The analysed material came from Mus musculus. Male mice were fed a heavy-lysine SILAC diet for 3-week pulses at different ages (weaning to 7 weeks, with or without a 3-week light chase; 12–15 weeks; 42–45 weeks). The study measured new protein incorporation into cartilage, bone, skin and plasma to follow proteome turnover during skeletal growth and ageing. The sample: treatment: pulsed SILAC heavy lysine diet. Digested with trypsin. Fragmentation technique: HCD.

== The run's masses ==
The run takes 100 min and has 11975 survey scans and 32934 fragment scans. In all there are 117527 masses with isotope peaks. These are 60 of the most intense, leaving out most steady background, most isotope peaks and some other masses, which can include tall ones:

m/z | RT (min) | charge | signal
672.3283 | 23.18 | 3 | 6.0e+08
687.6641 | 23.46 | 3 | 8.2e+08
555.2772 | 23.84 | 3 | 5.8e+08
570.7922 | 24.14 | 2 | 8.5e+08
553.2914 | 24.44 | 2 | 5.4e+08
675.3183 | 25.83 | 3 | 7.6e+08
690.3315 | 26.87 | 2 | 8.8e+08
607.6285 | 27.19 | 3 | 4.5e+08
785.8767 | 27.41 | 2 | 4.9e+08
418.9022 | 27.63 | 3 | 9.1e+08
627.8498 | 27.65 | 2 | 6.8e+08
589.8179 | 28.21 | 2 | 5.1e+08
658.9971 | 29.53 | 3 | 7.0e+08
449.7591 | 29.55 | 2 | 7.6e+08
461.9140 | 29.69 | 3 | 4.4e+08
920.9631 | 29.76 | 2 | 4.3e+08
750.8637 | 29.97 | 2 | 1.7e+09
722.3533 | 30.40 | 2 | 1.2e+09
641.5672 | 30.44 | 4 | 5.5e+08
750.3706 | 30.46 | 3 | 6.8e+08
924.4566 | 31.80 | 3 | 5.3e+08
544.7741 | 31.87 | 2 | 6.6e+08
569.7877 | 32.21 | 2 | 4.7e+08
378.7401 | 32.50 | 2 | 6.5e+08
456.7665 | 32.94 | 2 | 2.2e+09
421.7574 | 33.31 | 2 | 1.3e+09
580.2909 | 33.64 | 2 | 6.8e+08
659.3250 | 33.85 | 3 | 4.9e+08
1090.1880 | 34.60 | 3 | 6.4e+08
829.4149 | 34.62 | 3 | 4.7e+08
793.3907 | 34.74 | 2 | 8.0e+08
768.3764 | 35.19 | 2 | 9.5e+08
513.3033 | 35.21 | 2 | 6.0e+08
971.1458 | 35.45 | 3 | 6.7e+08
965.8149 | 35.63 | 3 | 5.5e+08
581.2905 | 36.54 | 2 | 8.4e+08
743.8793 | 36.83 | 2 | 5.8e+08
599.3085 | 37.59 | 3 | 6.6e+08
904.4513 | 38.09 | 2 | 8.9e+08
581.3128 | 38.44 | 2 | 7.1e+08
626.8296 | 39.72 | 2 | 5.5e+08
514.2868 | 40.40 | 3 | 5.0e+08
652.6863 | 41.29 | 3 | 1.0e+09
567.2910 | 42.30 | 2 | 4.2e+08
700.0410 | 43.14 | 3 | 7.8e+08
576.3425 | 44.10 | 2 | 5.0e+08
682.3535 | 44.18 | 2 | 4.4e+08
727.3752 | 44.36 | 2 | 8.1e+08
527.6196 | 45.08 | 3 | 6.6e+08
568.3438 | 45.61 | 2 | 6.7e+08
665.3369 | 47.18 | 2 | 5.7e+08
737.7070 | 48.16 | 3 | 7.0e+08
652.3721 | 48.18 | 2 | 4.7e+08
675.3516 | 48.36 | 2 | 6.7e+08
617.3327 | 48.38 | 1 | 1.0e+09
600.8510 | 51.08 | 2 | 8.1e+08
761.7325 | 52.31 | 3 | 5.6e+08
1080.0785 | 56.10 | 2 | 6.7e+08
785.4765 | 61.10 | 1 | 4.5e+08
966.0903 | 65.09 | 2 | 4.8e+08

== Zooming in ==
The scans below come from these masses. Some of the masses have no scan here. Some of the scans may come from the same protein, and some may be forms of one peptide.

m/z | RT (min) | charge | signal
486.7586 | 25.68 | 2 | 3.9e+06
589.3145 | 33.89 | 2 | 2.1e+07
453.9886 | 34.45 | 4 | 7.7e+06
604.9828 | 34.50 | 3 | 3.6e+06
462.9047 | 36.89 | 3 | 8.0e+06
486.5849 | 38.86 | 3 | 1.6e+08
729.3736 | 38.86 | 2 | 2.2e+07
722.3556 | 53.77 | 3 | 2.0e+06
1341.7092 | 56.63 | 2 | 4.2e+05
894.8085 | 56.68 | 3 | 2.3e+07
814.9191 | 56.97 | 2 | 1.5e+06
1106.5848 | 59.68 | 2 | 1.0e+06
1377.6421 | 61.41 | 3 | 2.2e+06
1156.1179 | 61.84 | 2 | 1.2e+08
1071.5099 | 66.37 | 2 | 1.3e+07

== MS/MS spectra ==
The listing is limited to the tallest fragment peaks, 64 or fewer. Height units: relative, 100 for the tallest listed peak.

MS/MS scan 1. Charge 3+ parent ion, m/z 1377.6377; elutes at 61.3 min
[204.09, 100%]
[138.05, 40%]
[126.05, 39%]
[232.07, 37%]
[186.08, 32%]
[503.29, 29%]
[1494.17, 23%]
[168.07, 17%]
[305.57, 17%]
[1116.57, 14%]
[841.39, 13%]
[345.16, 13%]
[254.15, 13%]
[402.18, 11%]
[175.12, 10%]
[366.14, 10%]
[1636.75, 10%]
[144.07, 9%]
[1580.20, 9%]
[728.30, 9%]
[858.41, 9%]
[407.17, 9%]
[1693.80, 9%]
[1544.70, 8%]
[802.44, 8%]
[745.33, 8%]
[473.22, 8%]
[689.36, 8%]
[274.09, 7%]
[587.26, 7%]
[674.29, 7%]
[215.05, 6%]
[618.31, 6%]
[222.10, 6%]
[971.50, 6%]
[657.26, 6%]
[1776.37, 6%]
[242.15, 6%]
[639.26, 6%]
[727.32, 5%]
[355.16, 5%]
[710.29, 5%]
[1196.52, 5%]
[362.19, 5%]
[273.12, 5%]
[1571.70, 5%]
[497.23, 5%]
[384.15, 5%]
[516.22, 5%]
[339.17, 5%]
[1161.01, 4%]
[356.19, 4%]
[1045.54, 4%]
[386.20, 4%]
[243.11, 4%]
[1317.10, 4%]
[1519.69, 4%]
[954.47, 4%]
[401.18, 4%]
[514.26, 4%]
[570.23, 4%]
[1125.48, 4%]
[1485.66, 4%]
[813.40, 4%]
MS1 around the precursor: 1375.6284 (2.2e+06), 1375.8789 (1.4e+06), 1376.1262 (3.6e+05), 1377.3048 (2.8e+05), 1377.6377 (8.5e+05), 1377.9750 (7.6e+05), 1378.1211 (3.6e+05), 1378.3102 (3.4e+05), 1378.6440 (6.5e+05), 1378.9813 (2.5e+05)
Assigned peaks: 175.12 y1 | 503.29 y4 | 618.31 y5 | 689.36 y6 | 802.44 y7 | 1045.54 y9 | 1116.57 y10 | 1519.69 y13 | 1693.80 y30^2+ | 232.07 b2 | 345.16 b3 | 473.22 b4 | 587.26 b5 | 674.29 b6 | 745.33 b7 | 858.41 b8 | 971.50 b9 | 1125.48 y19-H2O^2+ | 1161.01 y20-H2O^2+ | 1196.52 y21-H2O^2+ | 1317.10 y23-H2O^2+ | 1485.66 y26-H2O^2+ | 1571.70 y28-H2O^2+ | 570.23 b5-NH3 | 657.26 b6-NH3 | 727.32 b7-H2O | 728.30 b7-NH3 | 841.39 b8-NH3 | 954.47 b9-NH3 | 273.12 int NSA | 356.19 int LQN | 386.20 int NSAI | 401.18 int QNSA | 402.18 int C[Carbamidomethyl]LQ | 516.22 int C[Carbamidomethyl]LQN
Plausible peptides:
#1 AC[Carbamidomethyl]LQNSAIIATPEQ[Ammonia-loss]LQAAYEDGFHQC[Carbamidomethyl]DAGWLADQTVR (15%)
#2 AC[Carbamidomethyl]LQNSAIIATPEQLQ[Ammonia-loss]AAYEDGFHQC[Carbamidomethyl]DAGWLADQTVR (15%)
Positional isomers that this scan does not fully resolve.

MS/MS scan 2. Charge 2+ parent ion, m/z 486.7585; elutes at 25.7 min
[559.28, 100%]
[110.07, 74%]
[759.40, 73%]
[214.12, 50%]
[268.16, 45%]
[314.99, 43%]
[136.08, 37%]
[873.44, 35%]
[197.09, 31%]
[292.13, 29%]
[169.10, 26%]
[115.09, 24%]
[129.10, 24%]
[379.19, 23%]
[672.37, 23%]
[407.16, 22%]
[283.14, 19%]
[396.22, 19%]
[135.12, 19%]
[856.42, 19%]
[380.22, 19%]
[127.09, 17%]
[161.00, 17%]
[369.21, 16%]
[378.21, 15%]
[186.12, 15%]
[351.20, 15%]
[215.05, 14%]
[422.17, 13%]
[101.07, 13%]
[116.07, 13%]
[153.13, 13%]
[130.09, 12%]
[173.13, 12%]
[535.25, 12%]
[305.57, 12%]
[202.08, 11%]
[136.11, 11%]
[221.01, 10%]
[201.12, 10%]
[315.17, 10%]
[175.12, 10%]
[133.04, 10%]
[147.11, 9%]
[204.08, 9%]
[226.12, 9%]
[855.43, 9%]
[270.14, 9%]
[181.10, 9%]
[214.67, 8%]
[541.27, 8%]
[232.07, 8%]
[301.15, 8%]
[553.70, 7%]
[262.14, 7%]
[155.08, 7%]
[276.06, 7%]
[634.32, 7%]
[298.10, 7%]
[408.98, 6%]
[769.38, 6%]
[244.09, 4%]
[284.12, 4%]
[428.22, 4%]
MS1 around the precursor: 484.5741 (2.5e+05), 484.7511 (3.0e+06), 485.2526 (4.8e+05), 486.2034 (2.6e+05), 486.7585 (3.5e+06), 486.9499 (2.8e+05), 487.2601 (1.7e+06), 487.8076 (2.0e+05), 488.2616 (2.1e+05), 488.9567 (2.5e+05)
Assigned peaks: 153.13 y1 | 268.16 y2 | 396.22 y3 | 559.28 y4 | 672.37 y5 | 759.40 y6 | 873.44 y7 | 214.12 b2 | 301.15 b3 | 135.12 y1-H2O | 136.11 y1-NH3 | 378.21 y3-H2O | 379.19 y3-NH3 | 541.27 y4-H2O | 855.43 y7-H2O | 856.42 y7-NH3 | 428.22 y7-H2O^2+ | 197.09 b2-NH3 | 283.14 b3-H2O | 284.12 b3-NH3 | 186.12 a2 | 173.13 int SI-CO | 201.12 int SI | 202.08 int NS | 244.09 int QD | 292.13 int YQ | 315.17 int NSI | 407.16 int YQD | 101.07 immonium Q | 136.08 immonium Y
Plausible peptides:
#1 VNSIYQDK[Label:13C(6)] (99%)

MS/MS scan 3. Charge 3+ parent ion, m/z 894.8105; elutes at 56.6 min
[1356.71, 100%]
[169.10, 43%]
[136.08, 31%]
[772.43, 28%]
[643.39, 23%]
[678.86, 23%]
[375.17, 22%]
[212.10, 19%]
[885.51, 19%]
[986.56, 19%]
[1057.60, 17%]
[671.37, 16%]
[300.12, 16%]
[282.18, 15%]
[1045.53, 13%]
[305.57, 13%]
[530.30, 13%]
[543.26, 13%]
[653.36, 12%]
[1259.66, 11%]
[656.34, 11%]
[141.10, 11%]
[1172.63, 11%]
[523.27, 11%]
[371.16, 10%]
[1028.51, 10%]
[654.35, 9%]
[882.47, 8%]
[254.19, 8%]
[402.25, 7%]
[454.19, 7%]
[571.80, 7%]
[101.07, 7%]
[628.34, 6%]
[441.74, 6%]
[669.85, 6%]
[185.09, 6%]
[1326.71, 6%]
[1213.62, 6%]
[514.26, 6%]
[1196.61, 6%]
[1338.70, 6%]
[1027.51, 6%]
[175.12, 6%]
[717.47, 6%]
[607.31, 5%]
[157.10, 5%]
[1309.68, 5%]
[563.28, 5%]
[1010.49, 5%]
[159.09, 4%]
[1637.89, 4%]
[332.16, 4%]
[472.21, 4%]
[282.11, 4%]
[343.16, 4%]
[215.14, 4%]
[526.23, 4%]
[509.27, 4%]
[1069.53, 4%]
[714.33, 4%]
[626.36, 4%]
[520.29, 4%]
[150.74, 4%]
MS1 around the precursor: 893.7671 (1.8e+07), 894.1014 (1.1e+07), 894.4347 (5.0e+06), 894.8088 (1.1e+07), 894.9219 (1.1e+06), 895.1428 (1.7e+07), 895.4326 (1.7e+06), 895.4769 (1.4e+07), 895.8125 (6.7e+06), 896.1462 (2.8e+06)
Assigned peaks: 175.12 y1 | 402.25 y3 | 530.30 y4 | 643.39 y5 | 772.43 y6 | 885.51 y7 | 986.56 y8 | 1057.60 y9 | 1172.63 y10 | 1259.66 y11 | 1356.71 y12 | 678.86 y12^2+ | 1637.89 y15 | 671.37 b6 | 882.47 b8 | 441.74 b8^2+ | 1045.53 b9 | 523.27 b9^2+ | 571.80 b10^2+ | 1213.62 b11 | 607.31 b11^2+ | 1326.71 b12 | 626.36 y5-NH3 | 1338.70 y12-H2O | 669.85 y12-H2O^2+ | 653.36 b6-H2O | 654.35 b6-NH3 | 1027.51 b9-H2O | 1028.51 b9-NH3 | 514.26 b9-H2O^2+ | 563.28 b10-NH3^2+ | 1309.68 b12-NH3 | 101.07 a1 | 141.10 int PA-CO | 157.10 int PS-CO | 169.10 int PA | 185.09 int PS | 212.10 int PN | 215.14 int TL | 282.11 int PSD-H2O | 282.18 int PAI | 300.12 int PSD | 332.16 int YPA | 371.16 int PSDA | 375.17 int PNY | 472.21 int PSDAT | 543.26 int PNYPA | 656.34 int PNYPAI | 136.08 immonium Y
Plausible peptides:
#1 QDKVSLPNYPAIPSDATLEIQNLR (99%)

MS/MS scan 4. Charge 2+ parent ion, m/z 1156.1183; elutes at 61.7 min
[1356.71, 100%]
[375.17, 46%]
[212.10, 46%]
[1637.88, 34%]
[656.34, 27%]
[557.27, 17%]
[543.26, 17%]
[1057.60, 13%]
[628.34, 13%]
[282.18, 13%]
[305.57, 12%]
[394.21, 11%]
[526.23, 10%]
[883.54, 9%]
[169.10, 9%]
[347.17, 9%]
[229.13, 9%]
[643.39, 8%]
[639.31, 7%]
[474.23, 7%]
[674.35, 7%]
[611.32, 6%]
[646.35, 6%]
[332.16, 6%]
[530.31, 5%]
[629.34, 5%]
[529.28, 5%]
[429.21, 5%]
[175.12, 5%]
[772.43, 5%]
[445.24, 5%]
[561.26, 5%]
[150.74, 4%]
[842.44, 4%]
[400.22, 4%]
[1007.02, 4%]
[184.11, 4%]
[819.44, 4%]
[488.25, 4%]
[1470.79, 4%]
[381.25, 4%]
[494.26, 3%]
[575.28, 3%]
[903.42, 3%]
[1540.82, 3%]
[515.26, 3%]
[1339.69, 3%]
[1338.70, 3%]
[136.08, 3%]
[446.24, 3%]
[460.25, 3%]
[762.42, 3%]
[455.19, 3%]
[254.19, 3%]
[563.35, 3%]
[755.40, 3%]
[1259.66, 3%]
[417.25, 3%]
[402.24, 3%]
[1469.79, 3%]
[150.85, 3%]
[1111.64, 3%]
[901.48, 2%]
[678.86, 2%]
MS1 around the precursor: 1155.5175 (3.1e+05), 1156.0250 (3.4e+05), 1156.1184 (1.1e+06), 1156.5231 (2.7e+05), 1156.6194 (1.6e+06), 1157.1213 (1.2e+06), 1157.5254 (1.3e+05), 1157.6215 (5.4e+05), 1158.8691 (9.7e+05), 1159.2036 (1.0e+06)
Compared with scan 3, this peptide measures about 371.19 Da lighter. Shared peaks include scan 3's y4, y5, y6, y9, y11, y12, y12^2+ and y15. Shifted by that mass: scan 3's b9 to 674.35 (b6 here), b11 to 842.44 (b8 here).
Assigned peaks: 175.12 y1 | 402.24 y3 | 530.31 y4 | 643.39 y5 | 772.43 y6 | 1057.60 y9 | 1259.66 y11 | 1356.71 y12 | 678.86 y12^2+ | 1469.79 y13 | 1540.82 y14 | 1637.88 y15 | 819.44 y15^2+ | 674.35 b6 | 842.44 b8 | 755.40 y6-NH3 | 1338.70 y12-H2O | 1339.69 y12-NH3 | 169.10 b2-H2O | 282.18 b3-H2O | 494.26 b5-NH3 | 656.34 b6-H2O | 646.35 a6 | 184.11 int PN-CO | 212.10 int PN | 332.16 int YPA | 375.17 int PNY | 445.24 int YPAI | 488.25 int LPNY | 543.26 int PNYPA | 136.08 immonium Y | 1470.79 y13 isotope
Plausible peptides:
#1 VSLPNYPAIPSDATLEIQNLR (99%)

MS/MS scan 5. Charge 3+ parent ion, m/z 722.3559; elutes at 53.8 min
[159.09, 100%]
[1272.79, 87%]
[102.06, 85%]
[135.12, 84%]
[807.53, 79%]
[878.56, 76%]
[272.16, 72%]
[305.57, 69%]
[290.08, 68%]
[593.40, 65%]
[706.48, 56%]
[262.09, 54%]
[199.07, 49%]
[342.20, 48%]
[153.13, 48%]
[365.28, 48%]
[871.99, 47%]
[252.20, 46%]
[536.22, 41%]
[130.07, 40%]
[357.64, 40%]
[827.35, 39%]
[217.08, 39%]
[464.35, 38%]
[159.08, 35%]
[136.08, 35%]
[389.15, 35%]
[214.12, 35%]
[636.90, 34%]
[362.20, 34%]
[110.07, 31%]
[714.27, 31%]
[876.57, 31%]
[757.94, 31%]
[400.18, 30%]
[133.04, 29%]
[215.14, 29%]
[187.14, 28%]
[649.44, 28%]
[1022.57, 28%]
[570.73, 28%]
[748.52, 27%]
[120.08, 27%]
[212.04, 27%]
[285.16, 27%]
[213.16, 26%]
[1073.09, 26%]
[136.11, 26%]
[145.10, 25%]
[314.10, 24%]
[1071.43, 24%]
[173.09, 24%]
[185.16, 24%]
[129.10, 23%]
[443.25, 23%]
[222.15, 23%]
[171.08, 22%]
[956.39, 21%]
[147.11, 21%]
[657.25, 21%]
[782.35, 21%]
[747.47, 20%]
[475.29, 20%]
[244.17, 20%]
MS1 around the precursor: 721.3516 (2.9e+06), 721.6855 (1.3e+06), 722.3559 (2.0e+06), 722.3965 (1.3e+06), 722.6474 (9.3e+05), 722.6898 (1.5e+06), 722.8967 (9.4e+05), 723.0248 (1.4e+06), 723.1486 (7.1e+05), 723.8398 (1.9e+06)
Assigned peaks: 153.13 y1 | 252.20 y2 | 365.28 y3 | 464.35 y4 | 593.40 y5 | 706.48 y6 | 807.53 y7 | 878.56 y8 | 290.08 b2 | 389.15 b3 | 657.25 b5 | 714.27 b6 | 357.64 b6^2+ | 827.35 b7 | 956.39 b8 | 1071.43 b9 | 536.22 b9^2+ | 135.12 y1-H2O | 136.11 y1-NH3 | 570.73 b10-H2O^2+ | 133.04 a1 | 262.09 a2 | 342.20 int LEV | 443.25 int TLEV | 102.06 immonium E | 110.07 immonium H
Plausible peptides:
#1 C[Carbamidomethyl]EVMHGIEDSEATLEVIVK[Label:13C(6)] (99%)

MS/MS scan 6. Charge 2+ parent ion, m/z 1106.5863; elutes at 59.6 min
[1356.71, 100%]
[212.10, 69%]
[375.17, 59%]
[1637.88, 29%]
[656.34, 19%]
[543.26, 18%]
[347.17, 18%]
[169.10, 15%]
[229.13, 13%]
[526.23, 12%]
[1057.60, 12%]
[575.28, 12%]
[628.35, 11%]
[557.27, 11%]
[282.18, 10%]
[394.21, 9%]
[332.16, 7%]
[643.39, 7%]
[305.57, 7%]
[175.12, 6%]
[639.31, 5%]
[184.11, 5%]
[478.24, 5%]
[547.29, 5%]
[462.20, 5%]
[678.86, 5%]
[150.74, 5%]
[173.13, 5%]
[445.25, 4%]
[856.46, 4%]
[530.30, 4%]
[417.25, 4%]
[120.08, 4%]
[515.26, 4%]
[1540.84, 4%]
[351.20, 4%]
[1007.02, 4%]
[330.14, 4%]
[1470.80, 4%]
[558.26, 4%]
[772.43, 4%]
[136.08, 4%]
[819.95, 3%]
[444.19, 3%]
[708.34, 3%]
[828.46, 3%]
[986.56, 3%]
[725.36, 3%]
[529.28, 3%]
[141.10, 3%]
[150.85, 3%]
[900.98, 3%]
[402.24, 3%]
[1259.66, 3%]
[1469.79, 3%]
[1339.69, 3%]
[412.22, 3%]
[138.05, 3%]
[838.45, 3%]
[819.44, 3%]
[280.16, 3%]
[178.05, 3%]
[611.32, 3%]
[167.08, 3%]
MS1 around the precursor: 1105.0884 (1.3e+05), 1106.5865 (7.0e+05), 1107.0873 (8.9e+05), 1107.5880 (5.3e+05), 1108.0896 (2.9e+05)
Compared with scan 4, the neutral mass is about 99.06 Da lighter. Recurring here: scan 4's y9, y11, y12, y12^2+, y13, y14, y15 and y15^2+. Moved by the same mass: scan 4's b6 to 575.28 (b5 here).
Assigned peaks: 175.12 y1 | 402.24 y3 | 530.30 y4 | 643.39 y5 | 772.43 y6 | 986.56 y8 | 1057.60 y9 | 1259.66 y11 | 1356.71 y12 | 678.86 y12^2+ | 1469.79 y13 | 1540.84 y14 | 1637.88 y15 | 819.44 y15^2+ | 900.98 y16^2+ | 412.22 b4 | 575.28 b5 | 856.46 b8 | 1339.69 y12-NH3 | 280.16 b3-H2O | 394.21 b4-H2O | 557.27 b5-H2O | 558.26 b5-NH3 | 725.36 b7-H2O | 838.45 b8-H2O | 173.13 a2 | 547.29 a5 | 828.46 a8 | 141.10 int PA-CO | 169.10 int PA | 184.11 int PN-CO | 212.10 int PN | 282.18 int PAI | 332.16 int YPA | 375.17 int PNY | 445.25 int YPAI | 543.26 int PNYPA | 656.34 int PNYPAI | 136.08 immonium Y | 819.95 y15^2+ isotope | 1470.80 y13 isotope
Plausible peptides:
#1 SLPNYPAIPSDATLEIQNLR (99%)

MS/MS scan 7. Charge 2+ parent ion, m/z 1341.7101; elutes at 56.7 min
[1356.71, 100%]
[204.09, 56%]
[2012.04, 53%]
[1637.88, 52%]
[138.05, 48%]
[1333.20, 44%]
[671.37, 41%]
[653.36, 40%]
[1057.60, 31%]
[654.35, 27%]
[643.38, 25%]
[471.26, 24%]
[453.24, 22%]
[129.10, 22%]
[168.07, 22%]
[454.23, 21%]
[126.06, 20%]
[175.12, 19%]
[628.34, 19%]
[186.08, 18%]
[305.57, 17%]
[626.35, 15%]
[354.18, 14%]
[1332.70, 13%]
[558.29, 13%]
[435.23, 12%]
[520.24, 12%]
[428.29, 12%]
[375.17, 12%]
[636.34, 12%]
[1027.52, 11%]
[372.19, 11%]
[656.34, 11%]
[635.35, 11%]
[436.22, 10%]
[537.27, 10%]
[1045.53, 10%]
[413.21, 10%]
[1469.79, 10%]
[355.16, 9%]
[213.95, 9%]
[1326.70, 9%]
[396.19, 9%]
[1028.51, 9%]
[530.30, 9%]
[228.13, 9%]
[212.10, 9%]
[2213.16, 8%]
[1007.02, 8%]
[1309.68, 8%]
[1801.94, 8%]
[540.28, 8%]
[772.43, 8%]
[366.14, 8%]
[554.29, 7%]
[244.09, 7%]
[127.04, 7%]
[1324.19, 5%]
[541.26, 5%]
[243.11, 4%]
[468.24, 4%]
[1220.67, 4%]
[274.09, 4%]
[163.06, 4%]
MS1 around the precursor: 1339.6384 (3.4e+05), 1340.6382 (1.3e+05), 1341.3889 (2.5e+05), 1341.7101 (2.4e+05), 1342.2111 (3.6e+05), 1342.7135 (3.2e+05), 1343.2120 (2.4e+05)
The same neutral mass as scan 3, at another charge and at about the same time. The peaks in common include that scan's b12, y1, y4, y5, y6, y9, y12 and y15.
Assigned peaks: 175.12 y1 | 530.30 y4 | 643.38 y5 | 772.43 y6 | 1057.60 y9 | 1356.71 y12 | 1469.79 y13 | 1637.88 y15 | 2012.04 y18 | 244.09 b2 | 372.19 b3 | 471.26 b4 | 558.29 b5 | 671.37 b6 | 1045.53 b9 | 1326.70 b12 | 354.18 b3-H2O | 355.16 b3-NH3 | 453.24 b4-H2O | 454.23 b4-NH3 | 540.28 b5-H2O | 541.26 b5-NH3 | 653.36 b6-H2O | 654.35 b6-NH3 | 1027.52 b9-H2O | 1028.51 b9-NH3 | 1309.68 b12-NH3 | 1332.70 precursor-H2O^2+ | 1333.20 precursor-NH3^2+ | 212.10 int PN | 228.13 int NL | 243.11 int QN | 375.17 int PNY | 428.29 int KVSL | 656.34 int PNYPAI
Plausible peptides:
#1 QDKVSLPNYPAIPSDATLEIQNLR (99%)

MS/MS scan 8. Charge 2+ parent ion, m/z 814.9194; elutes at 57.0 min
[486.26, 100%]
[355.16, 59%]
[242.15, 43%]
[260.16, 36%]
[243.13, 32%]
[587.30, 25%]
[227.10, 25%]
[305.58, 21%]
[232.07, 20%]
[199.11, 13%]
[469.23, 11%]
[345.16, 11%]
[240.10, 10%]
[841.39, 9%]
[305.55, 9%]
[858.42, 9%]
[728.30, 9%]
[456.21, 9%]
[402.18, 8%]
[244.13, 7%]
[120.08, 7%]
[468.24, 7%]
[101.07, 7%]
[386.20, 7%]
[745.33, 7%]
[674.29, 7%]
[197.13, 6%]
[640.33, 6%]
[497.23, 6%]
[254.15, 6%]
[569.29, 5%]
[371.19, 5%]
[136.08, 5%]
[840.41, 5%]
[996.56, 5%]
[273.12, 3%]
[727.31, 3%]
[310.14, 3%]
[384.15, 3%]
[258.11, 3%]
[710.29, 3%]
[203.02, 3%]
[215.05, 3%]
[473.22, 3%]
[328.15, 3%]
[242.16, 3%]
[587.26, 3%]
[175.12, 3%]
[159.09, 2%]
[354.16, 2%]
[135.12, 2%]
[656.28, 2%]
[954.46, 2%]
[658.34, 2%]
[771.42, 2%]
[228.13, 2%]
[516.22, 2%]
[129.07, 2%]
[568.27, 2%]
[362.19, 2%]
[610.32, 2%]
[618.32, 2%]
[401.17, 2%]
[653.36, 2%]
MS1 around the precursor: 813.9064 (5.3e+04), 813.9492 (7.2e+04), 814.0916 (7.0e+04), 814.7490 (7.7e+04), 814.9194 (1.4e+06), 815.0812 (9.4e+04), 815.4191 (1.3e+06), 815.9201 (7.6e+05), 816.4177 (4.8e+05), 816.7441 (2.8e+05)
Assigned peaks: 260.16 y2 | 486.26 y4 | 587.30 y5 | 658.34 y6 | 771.42 y7 | 232.07 b2 | 345.16 b3 | 473.22 b4 | 587.26 b5 | 674.29 b6 | 745.33 b7 | 858.42 b8 | 242.15 y2-H2O | 243.13 y2-NH3 | 371.19 y3-H2O | 468.24 y4-H2O | 469.23 y4-NH3 | 569.29 y5-H2O | 640.33 y6-H2O | 656.28 b6-H2O | 727.31 b7-H2O | 728.30 b7-NH3 | 840.41 b8-H2O | 841.39 b8-NH3 | 954.46 b9-NH3 | 199.11 int TP | 227.10 int PE | 240.10 int EQ-H2O | 258.11 int EQ | 273.12 int NSA | 310.14 int TPE-H2O | 328.15 int TPE | 355.16 int PEQ | 386.20 int NSAI | 401.17 int QNSA | 402.18 int C[Carbamidomethyl]LQ | 456.21 int TPEQ | 516.22 int C[Carbamidomethyl]LQN | 101.07 immonium Q
Plausible peptides:
#1 AC[Carbamidomethyl]LQNSAIIATPEQL (99%)

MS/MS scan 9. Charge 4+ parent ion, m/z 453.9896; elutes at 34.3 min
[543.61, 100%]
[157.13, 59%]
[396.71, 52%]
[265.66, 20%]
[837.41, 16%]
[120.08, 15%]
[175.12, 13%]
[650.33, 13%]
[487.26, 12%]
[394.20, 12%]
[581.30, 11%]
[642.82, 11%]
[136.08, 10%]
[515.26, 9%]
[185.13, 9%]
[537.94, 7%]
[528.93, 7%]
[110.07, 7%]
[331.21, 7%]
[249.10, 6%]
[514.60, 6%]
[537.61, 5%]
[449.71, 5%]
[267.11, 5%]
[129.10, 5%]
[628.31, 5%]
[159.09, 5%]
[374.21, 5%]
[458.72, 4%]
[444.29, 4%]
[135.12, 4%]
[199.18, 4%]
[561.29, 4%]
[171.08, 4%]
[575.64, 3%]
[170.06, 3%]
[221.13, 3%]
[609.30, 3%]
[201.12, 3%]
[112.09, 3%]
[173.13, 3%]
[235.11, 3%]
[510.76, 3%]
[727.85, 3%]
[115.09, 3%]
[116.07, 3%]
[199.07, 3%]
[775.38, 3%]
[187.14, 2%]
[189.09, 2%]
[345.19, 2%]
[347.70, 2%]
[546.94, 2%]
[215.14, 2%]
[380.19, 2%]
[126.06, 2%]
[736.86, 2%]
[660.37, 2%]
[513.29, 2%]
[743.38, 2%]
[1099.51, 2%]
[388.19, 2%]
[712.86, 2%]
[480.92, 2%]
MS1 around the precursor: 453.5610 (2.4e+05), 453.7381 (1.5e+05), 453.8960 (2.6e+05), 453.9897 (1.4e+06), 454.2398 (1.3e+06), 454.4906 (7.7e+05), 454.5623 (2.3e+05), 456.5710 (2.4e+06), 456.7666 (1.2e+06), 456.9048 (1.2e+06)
Assigned peaks: 175.12 y1 | 374.21 y3 | 265.66 y4^2+ | 396.71 y6^2+ | 510.76 y8^2+ | 561.29 y9^2+ | 642.82 y10^2+ | 480.92 y11^3+ | 514.60 y12^3+ | 543.61 y13^3+ | 581.30 y14^3+ | 185.13 b2 | 513.29 y4-NH3 | 628.31 y5-NH3 | 775.38 y6-NH3 | 388.19 y6-NH3^2+ | 157.13 a2 | 171.08 int ST-H2O | 173.13 int IS-CO | 187.14 int TL-CO | 189.09 int ST | 201.12 int IS | 215.14 int TL | 345.19 int STR | 112.09 immonium R-NH3 | 120.08 immonium F | 136.08 immonium Y
Plausible peptides:
#1 AISTRYTLDFDRAQR (99%)

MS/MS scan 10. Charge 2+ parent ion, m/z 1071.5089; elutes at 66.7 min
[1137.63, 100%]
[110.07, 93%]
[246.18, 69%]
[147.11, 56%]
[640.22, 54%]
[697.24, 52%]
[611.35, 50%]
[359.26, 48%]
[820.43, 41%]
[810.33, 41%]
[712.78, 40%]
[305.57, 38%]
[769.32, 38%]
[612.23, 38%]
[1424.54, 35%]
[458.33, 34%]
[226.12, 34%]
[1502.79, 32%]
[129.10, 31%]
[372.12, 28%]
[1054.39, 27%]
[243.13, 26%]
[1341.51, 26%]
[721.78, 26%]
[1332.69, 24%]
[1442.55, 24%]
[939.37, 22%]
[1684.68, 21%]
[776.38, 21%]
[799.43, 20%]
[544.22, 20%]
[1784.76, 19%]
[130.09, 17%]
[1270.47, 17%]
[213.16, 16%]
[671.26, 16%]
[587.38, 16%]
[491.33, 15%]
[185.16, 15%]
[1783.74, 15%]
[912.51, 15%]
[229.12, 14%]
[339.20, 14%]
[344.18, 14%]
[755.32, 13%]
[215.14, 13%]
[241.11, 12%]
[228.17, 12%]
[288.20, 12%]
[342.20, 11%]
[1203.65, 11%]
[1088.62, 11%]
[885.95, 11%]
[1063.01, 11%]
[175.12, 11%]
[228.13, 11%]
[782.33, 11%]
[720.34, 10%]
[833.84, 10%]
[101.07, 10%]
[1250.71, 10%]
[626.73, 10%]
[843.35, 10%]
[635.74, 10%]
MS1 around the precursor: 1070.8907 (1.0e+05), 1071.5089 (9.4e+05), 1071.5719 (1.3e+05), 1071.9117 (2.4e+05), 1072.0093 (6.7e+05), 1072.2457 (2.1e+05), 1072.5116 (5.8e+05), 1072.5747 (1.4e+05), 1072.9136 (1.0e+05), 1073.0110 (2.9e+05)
Assigned peaks: 147.11 y1 | 246.18 y2 | 359.26 y3 | 458.33 y4 | 587.38 y5 | 1088.62 y10 | 1203.65 y11 | 1332.69 y12 | 1502.79 y14 | 820.43 y15^2+ | 885.95 y16^2+ | 372.12 b3 | 640.22 b5 | 697.24 b6 | 810.33 b7 | 939.37 b8 | 1054.39 b9 | 1270.47 b11 | 635.74 b11^2+ | 1341.51 b12 | 671.26 b12^2+ | 1442.55 b13 | 721.78 b13^2+ | 1684.68 b15 | 1783.74 b16 | 129.10 y1-H2O | 130.09 y1-NH3 | 228.17 y2-H2O | 626.73 b11-H2O^2+ | 1424.54 b13-H2O | 712.78 b13-H2O^2+ | 769.32 b14-H2O^2+ | 833.84 b15-H2O^2+ | 612.23 a5 | 782.33 a7 | 185.16 int VI-CO | 213.16 int VI | 215.14 int TL | 229.12 int EV | 243.13 int IE | 342.20 int LEV | 344.18 int TLE | 110.07 immonium H
Plausible peptides:
#1 C[Pyro-carbamidomethyl]EVMHGIEDSEATLEVIVK (70%)

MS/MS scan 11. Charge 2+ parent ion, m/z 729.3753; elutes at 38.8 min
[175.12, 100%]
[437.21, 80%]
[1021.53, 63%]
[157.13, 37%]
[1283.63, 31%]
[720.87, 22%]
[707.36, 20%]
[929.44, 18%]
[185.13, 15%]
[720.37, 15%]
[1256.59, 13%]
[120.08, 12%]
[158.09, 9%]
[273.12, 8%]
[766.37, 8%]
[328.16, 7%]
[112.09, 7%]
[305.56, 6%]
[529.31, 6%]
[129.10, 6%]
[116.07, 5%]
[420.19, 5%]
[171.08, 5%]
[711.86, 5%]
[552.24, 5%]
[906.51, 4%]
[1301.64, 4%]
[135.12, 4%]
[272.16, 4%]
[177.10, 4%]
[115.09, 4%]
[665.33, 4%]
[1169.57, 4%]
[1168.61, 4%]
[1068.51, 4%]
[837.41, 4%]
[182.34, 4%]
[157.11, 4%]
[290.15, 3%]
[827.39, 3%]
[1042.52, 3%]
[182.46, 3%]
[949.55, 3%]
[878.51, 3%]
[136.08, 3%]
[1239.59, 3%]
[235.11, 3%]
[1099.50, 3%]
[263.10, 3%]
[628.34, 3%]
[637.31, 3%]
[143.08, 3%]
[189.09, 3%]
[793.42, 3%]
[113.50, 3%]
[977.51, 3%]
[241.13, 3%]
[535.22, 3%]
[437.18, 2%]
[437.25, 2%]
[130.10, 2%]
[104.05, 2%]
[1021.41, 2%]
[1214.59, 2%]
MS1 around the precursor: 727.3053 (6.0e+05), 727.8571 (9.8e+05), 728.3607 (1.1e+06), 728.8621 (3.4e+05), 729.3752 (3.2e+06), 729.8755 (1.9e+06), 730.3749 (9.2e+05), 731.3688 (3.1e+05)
Assigned peaks: 175.12 y1 | 290.15 y2 | 437.21 y3 | 552.24 y4 | 665.33 y5 | 766.37 y6 | 929.44 y7 | 637.31 y10^2+ | 185.13 b2 | 272.16 b3 | 529.31 b5 | 793.42 b7 | 906.51 b8 | 1021.53 b9 | 1168.61 b10 | 1283.63 b11 | 157.11 y1-H2O | 158.09 y1-NH3 | 273.12 y2-NH3 | 420.19 y3-NH3 | 535.22 y4-NH3 | 1068.51 y8-NH3 | 1256.59 y10-NH3 | 157.13 a2 | 878.51 a8 | 720.37 precursor-H2O^2+ | 720.87 precursor-NH3^2+ | 171.08 int ST-H2O | 189.09 int ST | 235.11 int DF-CO | 263.10 int DF | 112.09 immonium R-NH3 | 120.08 immonium F | 136.08 immonium Y
Plausible peptides:
#1 AISTRYTLDFDR (99%)

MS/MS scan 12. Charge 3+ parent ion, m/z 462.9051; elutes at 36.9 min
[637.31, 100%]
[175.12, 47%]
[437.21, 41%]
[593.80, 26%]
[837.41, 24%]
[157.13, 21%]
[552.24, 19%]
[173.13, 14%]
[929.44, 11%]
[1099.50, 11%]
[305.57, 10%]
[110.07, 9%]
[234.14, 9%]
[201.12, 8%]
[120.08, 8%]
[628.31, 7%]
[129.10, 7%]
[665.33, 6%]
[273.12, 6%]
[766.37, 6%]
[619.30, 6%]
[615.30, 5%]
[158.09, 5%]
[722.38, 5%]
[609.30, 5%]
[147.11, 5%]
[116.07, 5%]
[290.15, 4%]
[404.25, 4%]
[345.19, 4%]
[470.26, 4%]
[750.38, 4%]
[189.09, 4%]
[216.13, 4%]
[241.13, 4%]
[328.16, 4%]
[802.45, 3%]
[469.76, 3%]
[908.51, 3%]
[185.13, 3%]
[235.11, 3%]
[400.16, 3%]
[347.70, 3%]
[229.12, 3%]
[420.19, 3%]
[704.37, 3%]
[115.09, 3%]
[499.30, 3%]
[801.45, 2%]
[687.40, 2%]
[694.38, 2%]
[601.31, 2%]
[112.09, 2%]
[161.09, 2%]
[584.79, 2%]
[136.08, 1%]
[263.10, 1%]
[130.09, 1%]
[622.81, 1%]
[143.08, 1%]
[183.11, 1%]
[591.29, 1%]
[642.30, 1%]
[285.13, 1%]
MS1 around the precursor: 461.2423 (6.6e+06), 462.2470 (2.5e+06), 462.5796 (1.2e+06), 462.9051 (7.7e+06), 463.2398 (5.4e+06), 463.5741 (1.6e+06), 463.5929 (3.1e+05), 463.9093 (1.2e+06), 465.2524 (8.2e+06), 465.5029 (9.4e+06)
Relative to scan 11, the neutral mass is about 71.04 Da lighter. Shared peaks include scan 11's y1, y2, y3, y4, y5, y6, y7 and y10^2+. Shifted by that mass: that scan's b3 to 201.12 (b2 here), b7 to 722.38 (b6 here).
Assigned peaks: 175.12 y1 | 290.15 y2 | 437.21 y3 | 552.24 y4 | 665.33 y5 | 766.37 y6 | 929.44 y7 | 593.80 y9^2+ | 637.31 y10^2+ | 201.12 b2 | 722.38 b6 | 158.09 y1-NH3 | 273.12 y2-NH3 | 420.19 y3-NH3 | 584.79 y9-H2O^2+ | 628.31 y10-H2O^2+ | 183.11 b2-H2O | 704.37 b6-H2O | 173.13 a2 | 694.38 a6 | 161.09 int ST-CO | 189.09 int ST | 229.12 int LD | 235.11 int DF-CO | 263.10 int DF | 345.19 int STR | 112.09 immonium R-NH3 | 120.08 immonium F | 136.08 immonium Y
Plausible peptides:
#1 ISTRYTLDFDR (99%)

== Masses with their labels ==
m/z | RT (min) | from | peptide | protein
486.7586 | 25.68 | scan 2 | VNSIYQDK[Label:13C(6)] | Acan
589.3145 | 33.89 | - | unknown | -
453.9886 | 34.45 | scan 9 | AISTRYTLDFDRAQR | Acan
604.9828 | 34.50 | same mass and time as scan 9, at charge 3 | AISTRYTLDFDRAQR | Acan
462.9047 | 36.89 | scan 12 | ISTRYTLDFDR | Acan
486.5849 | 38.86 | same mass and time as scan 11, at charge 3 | AISTRYTLDFDR | Acan
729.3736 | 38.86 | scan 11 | AISTRYTLDFDR | Acan
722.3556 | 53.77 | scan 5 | C[Carbamidomethyl]EVMHGIEDSEATLEVIVK[Label:13C(6)] | Acan
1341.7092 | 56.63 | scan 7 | QDKVSLPNYPAIPSDATLEIQNLR | Acan
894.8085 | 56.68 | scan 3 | QDKVSLPNYPAIPSDATLEIQNLR | Acan
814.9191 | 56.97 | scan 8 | AC[Carbamidomethyl]LQNSAIIATPEQL | Acan
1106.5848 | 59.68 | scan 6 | SLPNYPAIPSDATLEIQNLR | Acan
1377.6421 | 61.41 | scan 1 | AC[Carbamidomethyl]LQNSAIIATPEQ[Ammonia-loss]LQAAYEDGFHQC[Carbamidomethyl]DAGWLADQTVR (only a guess) | Acan, if the peptide is right
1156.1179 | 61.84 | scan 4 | VSLPNYPAIPSDATLEIQNLR | Acan
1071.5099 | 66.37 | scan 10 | C[Pyro-carbamidomethyl]EVMHGIEDSEATLEVIVK (uncertain) | Acan, if the peptide is right

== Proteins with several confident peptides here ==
- Scans 2, 3, 4, 5, 6, 7, 8, 9, 11 and 12: 9 peptides of Aggrecan core protein (Acan, Q61282). These scans cover residues 96-124, 133-151 and 159-188 of its 2132 residues. Scans 1 and 10 may belong here too.